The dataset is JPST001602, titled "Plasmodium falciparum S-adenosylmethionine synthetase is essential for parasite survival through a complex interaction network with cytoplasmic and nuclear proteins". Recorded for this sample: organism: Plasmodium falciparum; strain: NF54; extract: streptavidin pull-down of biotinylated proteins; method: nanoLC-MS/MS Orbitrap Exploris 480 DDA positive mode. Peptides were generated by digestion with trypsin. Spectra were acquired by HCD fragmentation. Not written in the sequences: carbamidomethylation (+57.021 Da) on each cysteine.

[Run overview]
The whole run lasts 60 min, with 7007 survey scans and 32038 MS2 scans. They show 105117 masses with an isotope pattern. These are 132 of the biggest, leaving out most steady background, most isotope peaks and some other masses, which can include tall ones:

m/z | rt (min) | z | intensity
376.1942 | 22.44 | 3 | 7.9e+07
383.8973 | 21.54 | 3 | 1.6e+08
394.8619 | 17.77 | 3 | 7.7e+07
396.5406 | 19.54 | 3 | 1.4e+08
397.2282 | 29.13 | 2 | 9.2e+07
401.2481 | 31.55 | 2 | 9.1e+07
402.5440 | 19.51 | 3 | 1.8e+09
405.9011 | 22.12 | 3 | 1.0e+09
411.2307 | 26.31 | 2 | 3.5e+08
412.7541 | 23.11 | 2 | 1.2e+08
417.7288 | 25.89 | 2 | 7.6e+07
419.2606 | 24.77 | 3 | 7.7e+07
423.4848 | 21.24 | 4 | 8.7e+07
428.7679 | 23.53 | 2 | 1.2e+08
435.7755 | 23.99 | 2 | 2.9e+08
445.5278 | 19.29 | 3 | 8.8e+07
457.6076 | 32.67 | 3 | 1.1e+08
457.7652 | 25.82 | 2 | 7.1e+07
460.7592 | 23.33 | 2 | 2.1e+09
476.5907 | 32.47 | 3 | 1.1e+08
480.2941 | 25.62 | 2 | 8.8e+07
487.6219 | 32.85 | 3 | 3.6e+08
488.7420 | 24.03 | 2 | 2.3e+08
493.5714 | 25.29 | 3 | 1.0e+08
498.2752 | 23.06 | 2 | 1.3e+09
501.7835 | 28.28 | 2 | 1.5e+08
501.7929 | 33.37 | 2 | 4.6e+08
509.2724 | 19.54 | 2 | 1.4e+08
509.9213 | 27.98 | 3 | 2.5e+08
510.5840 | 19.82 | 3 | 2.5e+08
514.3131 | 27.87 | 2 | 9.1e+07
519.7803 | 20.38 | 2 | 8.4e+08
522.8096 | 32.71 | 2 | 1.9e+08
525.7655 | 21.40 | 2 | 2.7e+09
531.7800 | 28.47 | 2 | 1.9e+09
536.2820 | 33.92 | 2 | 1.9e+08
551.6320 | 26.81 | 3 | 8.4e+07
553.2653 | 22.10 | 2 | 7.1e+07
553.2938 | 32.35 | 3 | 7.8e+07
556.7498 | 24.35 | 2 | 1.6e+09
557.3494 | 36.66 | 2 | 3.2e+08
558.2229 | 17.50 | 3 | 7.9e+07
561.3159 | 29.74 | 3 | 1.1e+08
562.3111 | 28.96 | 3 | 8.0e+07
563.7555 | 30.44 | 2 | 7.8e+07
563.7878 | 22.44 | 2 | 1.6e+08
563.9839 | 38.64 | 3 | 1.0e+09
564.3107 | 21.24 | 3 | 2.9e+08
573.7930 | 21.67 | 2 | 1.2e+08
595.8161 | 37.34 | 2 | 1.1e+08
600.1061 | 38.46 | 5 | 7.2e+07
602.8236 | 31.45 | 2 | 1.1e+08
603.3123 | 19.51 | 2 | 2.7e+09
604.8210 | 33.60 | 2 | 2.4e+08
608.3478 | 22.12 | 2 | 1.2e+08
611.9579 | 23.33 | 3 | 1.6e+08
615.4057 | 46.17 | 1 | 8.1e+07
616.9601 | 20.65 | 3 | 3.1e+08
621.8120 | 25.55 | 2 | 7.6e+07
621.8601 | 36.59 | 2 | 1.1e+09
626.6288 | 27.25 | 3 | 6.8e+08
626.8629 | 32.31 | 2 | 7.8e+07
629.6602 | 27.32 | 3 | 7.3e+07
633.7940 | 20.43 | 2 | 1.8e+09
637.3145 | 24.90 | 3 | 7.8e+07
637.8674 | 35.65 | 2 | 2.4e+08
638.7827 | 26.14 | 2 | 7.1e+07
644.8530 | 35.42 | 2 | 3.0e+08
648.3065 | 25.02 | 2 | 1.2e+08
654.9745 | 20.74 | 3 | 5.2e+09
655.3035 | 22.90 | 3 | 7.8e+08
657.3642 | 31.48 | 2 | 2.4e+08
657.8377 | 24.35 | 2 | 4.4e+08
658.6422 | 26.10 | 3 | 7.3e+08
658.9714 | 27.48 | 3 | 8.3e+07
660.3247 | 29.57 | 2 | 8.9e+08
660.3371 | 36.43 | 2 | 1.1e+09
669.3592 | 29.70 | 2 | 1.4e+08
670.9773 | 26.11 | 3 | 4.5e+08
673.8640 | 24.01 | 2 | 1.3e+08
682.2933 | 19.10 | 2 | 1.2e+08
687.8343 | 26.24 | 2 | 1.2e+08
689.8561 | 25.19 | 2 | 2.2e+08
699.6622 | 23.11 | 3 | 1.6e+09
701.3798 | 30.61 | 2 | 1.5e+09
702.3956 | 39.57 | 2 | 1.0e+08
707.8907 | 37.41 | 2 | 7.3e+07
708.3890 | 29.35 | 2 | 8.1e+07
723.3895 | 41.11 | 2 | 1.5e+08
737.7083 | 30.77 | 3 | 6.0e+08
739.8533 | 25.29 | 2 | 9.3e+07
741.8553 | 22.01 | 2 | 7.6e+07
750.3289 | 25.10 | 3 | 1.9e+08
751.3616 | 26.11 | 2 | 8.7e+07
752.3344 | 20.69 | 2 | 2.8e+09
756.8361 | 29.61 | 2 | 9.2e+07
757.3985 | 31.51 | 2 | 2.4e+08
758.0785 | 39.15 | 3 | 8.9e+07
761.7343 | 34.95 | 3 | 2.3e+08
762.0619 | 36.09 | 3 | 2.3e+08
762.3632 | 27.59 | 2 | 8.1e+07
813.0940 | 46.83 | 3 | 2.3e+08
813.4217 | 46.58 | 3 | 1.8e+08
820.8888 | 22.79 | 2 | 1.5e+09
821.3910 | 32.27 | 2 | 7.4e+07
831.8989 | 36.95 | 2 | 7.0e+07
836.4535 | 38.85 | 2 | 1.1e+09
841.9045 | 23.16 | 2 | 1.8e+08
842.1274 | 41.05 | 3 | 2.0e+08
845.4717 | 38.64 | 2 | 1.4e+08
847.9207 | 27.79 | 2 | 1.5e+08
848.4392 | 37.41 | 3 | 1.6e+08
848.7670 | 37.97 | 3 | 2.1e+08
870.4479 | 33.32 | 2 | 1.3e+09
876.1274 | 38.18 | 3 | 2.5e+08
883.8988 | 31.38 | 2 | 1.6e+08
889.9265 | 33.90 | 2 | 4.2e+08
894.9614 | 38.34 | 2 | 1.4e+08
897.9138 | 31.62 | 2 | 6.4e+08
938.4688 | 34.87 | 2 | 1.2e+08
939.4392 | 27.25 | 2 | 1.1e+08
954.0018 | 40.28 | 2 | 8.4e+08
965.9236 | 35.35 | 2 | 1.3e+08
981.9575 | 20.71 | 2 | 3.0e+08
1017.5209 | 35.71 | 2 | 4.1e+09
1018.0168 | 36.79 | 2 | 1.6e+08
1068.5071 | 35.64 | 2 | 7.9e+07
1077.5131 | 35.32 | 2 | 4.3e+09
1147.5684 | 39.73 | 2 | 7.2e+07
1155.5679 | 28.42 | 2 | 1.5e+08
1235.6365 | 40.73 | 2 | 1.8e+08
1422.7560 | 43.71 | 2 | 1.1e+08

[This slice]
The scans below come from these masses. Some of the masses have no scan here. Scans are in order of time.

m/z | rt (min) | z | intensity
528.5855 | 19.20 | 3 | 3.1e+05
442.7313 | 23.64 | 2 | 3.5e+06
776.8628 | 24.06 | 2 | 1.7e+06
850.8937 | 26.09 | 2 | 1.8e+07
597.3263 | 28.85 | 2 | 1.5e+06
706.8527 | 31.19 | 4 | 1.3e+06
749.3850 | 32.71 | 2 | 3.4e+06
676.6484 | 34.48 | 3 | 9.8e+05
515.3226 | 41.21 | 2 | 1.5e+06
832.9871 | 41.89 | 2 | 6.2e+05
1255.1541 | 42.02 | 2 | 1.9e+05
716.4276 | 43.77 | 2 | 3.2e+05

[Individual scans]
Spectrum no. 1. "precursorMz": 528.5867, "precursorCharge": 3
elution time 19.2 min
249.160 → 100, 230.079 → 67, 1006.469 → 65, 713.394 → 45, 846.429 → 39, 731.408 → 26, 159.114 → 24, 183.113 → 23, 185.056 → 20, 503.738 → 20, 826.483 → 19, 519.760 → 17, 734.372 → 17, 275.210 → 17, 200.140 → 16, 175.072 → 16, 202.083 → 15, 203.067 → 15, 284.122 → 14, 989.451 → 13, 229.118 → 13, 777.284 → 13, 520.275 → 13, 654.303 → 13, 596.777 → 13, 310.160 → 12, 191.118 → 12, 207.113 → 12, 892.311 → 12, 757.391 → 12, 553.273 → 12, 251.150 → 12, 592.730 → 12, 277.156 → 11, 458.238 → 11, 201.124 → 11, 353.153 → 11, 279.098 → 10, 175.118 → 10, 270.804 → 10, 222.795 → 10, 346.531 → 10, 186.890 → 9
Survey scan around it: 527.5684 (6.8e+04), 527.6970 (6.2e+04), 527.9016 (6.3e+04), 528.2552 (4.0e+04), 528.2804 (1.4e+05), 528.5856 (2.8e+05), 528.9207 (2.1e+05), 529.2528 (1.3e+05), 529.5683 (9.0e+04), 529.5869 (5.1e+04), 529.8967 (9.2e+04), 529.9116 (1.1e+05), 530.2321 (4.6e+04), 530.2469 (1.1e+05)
Call: YLDSVCDNDNLKK
Confidence: 99%
Peak labels:
175.07,DS-CO internal
185.06,DS-H2O internal
201.12,LD-CO internal
202.08,DN-CO internal
203.07,DS internal
229.12,LD internal
230.08,DN internal
249.16,a2
275.21,y2
277.16,b2
503.74,y8++
553.27,y9++
654.30,y11++
713.39,y6-H2O
731.41,y6
846.43,y7
989.45,y8-NH3
1006.47,y8

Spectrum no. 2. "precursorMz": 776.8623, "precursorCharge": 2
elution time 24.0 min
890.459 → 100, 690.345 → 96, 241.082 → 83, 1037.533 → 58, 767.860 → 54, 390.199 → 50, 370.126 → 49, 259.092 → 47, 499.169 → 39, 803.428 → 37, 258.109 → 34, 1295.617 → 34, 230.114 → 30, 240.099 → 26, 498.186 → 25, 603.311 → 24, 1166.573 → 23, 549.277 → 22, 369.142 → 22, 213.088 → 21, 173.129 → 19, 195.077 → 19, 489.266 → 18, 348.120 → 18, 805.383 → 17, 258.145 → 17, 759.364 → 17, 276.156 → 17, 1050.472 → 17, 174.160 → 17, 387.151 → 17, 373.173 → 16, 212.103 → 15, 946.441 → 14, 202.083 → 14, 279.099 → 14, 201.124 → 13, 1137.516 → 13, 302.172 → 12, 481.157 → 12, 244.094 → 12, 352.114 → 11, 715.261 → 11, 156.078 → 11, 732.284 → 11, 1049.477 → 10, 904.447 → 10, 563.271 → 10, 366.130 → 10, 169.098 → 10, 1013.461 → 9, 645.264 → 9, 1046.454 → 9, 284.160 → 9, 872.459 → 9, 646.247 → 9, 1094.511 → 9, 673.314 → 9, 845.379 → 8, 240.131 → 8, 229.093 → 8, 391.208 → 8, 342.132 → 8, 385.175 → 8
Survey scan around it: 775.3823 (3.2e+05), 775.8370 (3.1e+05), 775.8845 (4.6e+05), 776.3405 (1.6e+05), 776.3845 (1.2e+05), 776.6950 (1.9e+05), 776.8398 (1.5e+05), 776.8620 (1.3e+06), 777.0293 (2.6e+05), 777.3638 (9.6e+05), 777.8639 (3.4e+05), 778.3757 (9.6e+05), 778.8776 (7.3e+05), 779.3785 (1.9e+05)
Call: QEEEFSISNVNEK
Confidence: 99%
Peak labels:
173.13,SI-CO internal
201.12,SI internal
202.08,SN internal
230.11,a2
240.10,b2-H2O
241.08,b2-NH3
244.09,NE internal
258.11,b2
258.15,y2-H2O
259.09,EE internal
276.16,y2
369.14,b3-H2O
370.13,b3-NH3
373.17,y3-NH3
387.15,b3
390.20,y3
489.27,y4
498.19,b4-H2O
499.17,b4-NH3
603.31,y5
673.31,y6-NH3
690.35,y6
732.28,b6-H2O
767.86,parent-H2O++
803.43,y7
845.38,b7-H2O
890.46,y8
1037.53,y9
1046.45,b9-H2O
1166.57,y10
1295.62,y11

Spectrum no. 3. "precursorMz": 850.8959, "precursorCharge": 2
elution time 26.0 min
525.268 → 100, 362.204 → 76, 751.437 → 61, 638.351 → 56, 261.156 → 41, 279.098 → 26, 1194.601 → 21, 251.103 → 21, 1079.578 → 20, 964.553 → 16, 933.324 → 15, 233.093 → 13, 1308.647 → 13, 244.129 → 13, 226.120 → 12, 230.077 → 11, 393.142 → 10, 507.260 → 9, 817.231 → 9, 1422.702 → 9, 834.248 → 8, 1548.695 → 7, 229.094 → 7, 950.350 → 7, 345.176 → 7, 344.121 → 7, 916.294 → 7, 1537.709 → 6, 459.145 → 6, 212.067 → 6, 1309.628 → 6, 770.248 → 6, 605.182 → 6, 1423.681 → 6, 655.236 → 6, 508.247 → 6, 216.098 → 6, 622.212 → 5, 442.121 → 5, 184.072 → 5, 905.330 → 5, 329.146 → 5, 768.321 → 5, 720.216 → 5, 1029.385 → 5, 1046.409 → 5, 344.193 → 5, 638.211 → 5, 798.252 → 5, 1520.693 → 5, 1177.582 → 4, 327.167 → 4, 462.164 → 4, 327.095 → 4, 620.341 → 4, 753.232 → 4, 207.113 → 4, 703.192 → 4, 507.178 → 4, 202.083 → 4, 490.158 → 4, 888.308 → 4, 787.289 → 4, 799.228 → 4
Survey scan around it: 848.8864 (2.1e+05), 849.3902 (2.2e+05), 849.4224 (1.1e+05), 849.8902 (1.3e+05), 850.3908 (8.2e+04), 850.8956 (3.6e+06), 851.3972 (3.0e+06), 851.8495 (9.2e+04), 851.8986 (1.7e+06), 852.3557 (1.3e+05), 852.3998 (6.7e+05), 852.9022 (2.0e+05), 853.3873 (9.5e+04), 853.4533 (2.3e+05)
Call: YDNNDDNVLLYTNK
Confidence: 99%
Peak labels:
202.08,DN-CO internal
216.10,TN internal
229.09,NN internal
230.08,DN internal
244.13,y2-NH3
251.10,a2
261.16,y2
279.10,b2
329.15,DNV internal
344.12,DNN internal
344.19,y3-H2O
345.18,y3-NH3
362.20,y3
393.14,b3
459.15,DNND internal
490.16,b4-NH3
507.26,y4-H2O
525.27,y4
605.18,b5-NH3
620.34,y5-H2O
622.21,b5
638.35,y5
720.22,b6-NH3
751.44,y6
834.25,b7-NH3
933.32,b8-NH3
950.35,b8
964.55,y8
1046.41,b9-NH3
1079.58,y9
1177.58,y10-NH3
1194.60,y10
1308.65,y11
1422.70,y12
1520.69,y13-NH3
1537.71,y13

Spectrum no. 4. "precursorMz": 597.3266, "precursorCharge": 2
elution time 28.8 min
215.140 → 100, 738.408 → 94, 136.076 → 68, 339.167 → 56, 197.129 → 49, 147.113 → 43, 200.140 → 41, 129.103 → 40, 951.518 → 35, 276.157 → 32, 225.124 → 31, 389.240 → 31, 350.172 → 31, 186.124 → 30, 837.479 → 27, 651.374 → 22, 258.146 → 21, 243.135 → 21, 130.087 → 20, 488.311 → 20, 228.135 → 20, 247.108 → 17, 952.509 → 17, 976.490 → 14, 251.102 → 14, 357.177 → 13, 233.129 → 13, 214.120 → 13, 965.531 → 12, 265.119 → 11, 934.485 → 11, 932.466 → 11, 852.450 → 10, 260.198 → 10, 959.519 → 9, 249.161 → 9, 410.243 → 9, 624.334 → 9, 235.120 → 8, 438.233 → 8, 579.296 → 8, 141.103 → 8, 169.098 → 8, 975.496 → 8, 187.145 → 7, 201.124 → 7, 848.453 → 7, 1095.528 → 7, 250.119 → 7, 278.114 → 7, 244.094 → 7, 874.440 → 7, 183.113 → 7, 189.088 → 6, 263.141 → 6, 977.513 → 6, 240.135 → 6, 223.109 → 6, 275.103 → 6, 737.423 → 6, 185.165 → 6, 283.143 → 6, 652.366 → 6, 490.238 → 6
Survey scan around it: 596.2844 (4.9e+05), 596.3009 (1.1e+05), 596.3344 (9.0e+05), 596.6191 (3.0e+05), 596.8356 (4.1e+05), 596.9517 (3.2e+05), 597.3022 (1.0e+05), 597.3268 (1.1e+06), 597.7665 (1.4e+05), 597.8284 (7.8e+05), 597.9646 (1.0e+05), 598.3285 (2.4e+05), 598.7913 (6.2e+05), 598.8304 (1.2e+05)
Call: ELNVSYVIEK
Confidence: 99%
Peak labels:
129.10,y1-H2O
130.09,y1-NH3
136.08,imm(Y)
147.11,y1
186.12,NV-CO internal
200.14,LN-CO internal
214.12,NV internal
215.14,a2
223.11,SY-CO internal
225.12,b2-H2O
228.14,LN internal
243.14,b2
251.10,SY internal
258.15,y2-H2O
263.14,YV internal
276.16,y2
339.17,b3-H2O
350.17,VSY internal
357.18,b3
389.24,y3
438.23,b4-H2O
488.31,y4
651.37,y5
738.41,y6
837.48,y7
934.49,y8-NH3
951.52,y8

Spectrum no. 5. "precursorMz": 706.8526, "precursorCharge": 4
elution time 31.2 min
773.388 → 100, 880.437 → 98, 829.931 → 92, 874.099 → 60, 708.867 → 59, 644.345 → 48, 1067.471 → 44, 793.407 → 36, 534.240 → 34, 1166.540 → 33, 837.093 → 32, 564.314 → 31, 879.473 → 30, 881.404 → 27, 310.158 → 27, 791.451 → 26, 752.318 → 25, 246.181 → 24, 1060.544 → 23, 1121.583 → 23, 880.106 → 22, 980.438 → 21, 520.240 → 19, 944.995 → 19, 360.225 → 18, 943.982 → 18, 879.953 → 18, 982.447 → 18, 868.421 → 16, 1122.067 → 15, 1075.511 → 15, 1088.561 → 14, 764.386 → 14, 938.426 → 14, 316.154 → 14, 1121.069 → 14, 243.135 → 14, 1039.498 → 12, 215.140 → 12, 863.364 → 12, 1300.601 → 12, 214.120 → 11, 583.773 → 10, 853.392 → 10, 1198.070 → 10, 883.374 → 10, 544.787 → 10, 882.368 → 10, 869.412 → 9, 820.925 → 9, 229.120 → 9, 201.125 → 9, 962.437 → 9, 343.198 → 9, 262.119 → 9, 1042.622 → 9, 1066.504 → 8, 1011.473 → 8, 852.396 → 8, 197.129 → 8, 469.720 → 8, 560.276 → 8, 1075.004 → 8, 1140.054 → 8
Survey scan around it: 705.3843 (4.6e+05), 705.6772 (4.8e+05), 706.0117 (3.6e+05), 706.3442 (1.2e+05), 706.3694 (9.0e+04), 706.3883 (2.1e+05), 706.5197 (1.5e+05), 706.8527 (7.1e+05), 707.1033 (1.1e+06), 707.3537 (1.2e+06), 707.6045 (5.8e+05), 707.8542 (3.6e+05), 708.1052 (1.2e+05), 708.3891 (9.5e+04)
Call: SVEMHK[Biotin]EVLEEARPGDNIGFNVK
Confidence: 90%
Peak labels:
201.13,VE-CO internal
214.12,NV internal
215.14,LE-CO internal
229.12,VE internal
243.14,LE internal
246.18,y2
262.12,FN internal
316.15,b3
343.20,y3-NH3
360.23,y3
469.72,b6++
534.24,b7++
564.31,y5
583.77,b8++
644.35,y12++
708.87,y13++
764.39,y14-H2O++
773.39,y14++
791.45,y7
793.41,y19+++
820.93,y15-H2O++
829.93,y15++
837.09,y20+++
879.47,y16++
880.11,y21+++
938.43,b6
943.98,y17++
1060.54,y10
1067.47,b7
1121.07,y18++
1166.54,b8

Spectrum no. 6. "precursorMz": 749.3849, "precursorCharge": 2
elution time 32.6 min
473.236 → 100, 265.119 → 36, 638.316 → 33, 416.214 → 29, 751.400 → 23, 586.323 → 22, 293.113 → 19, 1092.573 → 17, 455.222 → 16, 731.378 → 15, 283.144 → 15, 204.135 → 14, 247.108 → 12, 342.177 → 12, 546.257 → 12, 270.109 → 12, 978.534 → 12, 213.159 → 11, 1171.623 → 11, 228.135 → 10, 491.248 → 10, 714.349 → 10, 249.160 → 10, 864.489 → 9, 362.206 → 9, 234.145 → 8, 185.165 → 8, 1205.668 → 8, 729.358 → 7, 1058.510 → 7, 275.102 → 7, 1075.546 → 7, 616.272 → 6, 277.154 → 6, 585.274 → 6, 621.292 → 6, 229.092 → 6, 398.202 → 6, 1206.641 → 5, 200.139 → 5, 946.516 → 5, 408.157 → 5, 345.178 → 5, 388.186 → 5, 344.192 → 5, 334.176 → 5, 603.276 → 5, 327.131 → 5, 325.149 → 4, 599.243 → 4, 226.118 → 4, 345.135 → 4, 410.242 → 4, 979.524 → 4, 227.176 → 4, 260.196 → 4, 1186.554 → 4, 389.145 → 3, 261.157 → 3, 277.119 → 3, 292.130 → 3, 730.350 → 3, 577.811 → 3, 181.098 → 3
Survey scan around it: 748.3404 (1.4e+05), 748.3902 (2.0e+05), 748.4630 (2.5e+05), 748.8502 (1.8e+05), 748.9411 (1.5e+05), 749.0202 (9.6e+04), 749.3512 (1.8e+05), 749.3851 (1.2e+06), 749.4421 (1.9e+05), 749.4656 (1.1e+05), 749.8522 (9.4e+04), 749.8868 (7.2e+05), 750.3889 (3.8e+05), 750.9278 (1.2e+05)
Call: EYLNNLIFEQSK
Confidence: 99%
Peak labels:
200.14,LN-CO internal
227.18,LI internal
228.14,LN internal
229.09,NN internal
234.15,y2
249.16,YL-CO internal
265.12,a2
275.10,b2-H2O
277.12,FE internal
277.15,YL internal
293.11,b2
342.18,LNN internal
344.19,y3-H2O
345.18,y3-NH3
362.21,y3
388.19,b3-H2O
473.24,y4-H2O
491.25,y4
616.27,b5-H2O
621.29,y5-NH3
638.32,y5
729.36,b6-H2O
730.35,b6-NH3
751.40,y6
864.49,y7
978.53,y8
1075.55,y9-NH3
1092.57,y9
1205.67,y10

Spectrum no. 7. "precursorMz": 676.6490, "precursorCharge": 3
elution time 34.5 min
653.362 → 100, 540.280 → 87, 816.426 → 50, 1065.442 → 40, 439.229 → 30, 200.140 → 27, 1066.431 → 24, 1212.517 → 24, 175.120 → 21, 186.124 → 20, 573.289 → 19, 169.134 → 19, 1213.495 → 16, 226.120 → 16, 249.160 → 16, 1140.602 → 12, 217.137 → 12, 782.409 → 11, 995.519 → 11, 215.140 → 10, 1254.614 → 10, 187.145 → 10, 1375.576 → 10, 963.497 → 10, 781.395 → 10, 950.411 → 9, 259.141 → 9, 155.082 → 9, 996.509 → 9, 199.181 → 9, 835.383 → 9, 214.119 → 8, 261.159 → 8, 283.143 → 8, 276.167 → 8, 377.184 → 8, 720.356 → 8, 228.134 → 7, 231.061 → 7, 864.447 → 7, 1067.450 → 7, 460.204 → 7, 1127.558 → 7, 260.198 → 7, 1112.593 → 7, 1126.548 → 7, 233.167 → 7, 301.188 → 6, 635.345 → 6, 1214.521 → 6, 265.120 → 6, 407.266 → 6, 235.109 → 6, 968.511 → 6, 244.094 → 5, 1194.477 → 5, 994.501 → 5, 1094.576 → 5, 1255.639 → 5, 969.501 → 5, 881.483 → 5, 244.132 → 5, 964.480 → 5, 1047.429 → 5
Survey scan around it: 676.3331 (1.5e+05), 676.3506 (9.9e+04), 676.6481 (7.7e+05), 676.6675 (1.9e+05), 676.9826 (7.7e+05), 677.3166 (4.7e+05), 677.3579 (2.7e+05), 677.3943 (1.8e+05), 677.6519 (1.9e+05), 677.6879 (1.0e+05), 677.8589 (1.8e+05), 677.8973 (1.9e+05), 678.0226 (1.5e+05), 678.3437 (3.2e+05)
Call: KDSELFDDDFYLTYTR
Confidence: 99%
Peak labels:
175.12,y1
187.15,LT-CO internal
215.14,LT internal
226.12,b2-H2O
231.06,DD internal
233.17,LF-CO internal
244.13,b2
259.14,y2-NH3
261.16,LF internal
265.12,TY internal
276.17,y2
439.23,y3
460.20,b4
540.28,y4
573.29,b5
635.35,y5-H2O
653.36,y5
720.36,b6
816.43,y6
835.38,b7
950.41,b8
963.50,y7
1047.43,b9-H2O
1065.44,b9
1212.52,b10
1375.58,b11

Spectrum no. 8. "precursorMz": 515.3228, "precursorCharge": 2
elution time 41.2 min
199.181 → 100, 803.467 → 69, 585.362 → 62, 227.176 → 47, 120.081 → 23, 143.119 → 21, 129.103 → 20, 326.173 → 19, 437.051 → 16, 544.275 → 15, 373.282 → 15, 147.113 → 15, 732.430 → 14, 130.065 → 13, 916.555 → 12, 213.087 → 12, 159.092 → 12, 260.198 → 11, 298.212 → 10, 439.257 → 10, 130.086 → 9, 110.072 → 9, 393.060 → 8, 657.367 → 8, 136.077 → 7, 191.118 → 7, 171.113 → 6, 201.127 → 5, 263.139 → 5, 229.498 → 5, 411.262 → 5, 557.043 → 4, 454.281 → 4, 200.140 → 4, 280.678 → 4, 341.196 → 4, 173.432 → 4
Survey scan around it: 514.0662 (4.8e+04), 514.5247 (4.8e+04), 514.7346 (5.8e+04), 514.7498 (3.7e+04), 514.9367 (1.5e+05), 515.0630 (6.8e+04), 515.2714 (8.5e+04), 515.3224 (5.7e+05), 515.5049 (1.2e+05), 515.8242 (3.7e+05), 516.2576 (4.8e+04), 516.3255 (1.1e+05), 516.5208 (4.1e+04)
Call: LLAFPDLLK
Confidence: 99%
Peak labels:
120.08,imm(F)
129.10,y1-H2O
130.09,y1-NH3
147.11,y1
199.18,a2
213.09,PD internal
227.18,b2
260.20,y2
298.21,b3
326.17,PDL internal
373.28,y3
439.26,PDLL internal
585.36,y5
657.37,b6
732.43,y6
803.47,y7
916.56,y8

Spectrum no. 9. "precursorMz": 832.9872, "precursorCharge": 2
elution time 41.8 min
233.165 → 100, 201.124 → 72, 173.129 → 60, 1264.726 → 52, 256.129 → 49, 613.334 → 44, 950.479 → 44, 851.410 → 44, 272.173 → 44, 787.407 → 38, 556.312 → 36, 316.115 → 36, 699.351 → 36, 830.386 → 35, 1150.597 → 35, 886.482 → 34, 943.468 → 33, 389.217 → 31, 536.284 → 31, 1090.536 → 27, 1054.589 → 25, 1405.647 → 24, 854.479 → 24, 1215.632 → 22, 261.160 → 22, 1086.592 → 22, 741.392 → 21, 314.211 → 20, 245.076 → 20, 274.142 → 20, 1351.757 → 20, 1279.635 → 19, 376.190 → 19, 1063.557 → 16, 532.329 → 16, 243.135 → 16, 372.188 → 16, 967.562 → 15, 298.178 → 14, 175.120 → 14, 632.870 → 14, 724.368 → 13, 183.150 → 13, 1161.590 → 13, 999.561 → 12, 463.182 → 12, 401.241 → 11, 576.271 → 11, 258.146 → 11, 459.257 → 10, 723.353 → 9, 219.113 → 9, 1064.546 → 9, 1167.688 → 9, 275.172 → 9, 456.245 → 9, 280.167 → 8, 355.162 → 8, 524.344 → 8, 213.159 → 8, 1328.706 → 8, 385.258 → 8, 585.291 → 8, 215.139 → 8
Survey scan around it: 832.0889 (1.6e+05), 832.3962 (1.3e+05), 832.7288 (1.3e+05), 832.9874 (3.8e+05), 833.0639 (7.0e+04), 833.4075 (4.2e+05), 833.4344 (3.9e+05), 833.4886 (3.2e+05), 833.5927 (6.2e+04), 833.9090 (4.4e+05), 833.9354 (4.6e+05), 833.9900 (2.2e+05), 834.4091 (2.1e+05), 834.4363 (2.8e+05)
Call: SLLSPLSLIQGPPGTGK
Confidence: 99%
Peak labels:
173.13,a2
201.12,b2
256.13,PGT internal
280.17,LSP-H2O internal
298.18,LSP internal
314.21,b3
401.24,b4
459.26,y5
524.34,PLSLI internal
556.31,y6
613.33,y7
632.87,y13++
724.37,y8-NH3
741.39,y8
854.48,y9
967.56,y10
1054.59,y11
1167.69,y12
1264.73,y13
1351.76,y14
Probable co-eluting peptide: FIDEAFLMYFNQK [z=2] - b2 261.16, y2 275.17, b3 376.19, y3 389.22, y4 536.28, b5 576.27, y5 699.35, y6 830.39, y11 1405.65

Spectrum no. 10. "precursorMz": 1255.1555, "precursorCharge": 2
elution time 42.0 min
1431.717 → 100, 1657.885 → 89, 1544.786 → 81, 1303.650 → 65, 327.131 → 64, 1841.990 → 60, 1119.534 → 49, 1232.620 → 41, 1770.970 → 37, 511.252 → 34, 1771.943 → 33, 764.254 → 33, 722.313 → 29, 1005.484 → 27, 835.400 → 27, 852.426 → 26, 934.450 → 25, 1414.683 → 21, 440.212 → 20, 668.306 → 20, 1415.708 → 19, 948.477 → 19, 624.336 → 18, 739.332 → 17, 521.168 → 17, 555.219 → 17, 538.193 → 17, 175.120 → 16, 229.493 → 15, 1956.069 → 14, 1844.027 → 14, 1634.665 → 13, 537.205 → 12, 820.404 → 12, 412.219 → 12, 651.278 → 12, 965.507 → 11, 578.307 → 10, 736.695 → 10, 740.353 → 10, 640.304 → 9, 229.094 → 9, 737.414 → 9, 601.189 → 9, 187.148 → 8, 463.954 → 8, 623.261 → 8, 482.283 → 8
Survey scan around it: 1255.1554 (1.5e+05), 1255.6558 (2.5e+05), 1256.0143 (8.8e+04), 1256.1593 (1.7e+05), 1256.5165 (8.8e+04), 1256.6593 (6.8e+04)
Call: NNPNDIAILIQAINANNQQQFR
Confidence: 99%
Peak labels:
175.12,y1
229.09,b2
327.13,PND internal
511.25,PNDIA internal
537.21,b5-H2O
538.19,b5-NH3
555.22,b5
578.31,y4
624.34,PNDIAI internal
640.30,a6
651.28,b6-NH3
668.31,b6
722.31,b7-NH3
739.33,b7
820.40,y6
835.40,b8-NH3
852.43,b8
934.45,y7
948.48,b9-NH3
965.51,b9
1005.48,y8
1119.53,y9
1232.62,y10
1303.65,y11
1414.68,y12-NH3
1431.72,y12
1544.79,y13
1657.89,y14
1770.97,y15
1841.99,y16

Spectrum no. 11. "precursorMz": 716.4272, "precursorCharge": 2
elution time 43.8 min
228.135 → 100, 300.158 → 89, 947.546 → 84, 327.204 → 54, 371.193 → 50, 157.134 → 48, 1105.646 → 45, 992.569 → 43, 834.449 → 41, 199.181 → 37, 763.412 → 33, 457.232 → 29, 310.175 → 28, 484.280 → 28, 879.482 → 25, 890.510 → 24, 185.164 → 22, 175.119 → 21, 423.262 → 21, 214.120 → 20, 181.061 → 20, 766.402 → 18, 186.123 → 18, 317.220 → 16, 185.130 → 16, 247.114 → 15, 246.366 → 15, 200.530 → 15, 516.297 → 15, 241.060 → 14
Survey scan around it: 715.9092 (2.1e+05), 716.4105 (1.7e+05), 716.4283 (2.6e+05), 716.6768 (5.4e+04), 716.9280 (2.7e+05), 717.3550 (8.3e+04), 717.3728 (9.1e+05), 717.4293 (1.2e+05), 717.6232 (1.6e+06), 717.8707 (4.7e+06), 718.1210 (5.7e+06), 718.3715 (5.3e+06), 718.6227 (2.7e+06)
Call: INVLLLDDIIYK
Confidence: 99%
Peak labels:
228.14,b2
310.18,y2
327.20,b3
423.26,y3
457.23,LLDD internal
766.40,y6
879.48,y7
992.57,y8
1105.65,y9

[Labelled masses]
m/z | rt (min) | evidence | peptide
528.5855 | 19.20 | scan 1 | YLDSVCDNDNLKK
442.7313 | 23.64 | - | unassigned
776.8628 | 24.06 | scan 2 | QEEEFSISNVNEK
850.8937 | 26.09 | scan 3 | YDNNDDNVLLYTNK
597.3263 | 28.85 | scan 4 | ELNVSYVIEK
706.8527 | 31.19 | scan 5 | SVEMHK[Biotin]EVLEEARPGDNIGFNVK
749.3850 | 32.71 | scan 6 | EYLNNLIFEQSK
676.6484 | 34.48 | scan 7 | KDSELFDDDFYLTYTR
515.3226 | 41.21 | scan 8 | LLAFPDLLK
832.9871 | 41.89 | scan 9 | SLLSPLSLIQGPPGTGK
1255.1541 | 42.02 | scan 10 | NNPNDIAILIQAINANNQQQFR
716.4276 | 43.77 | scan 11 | INVLLLDDIIYK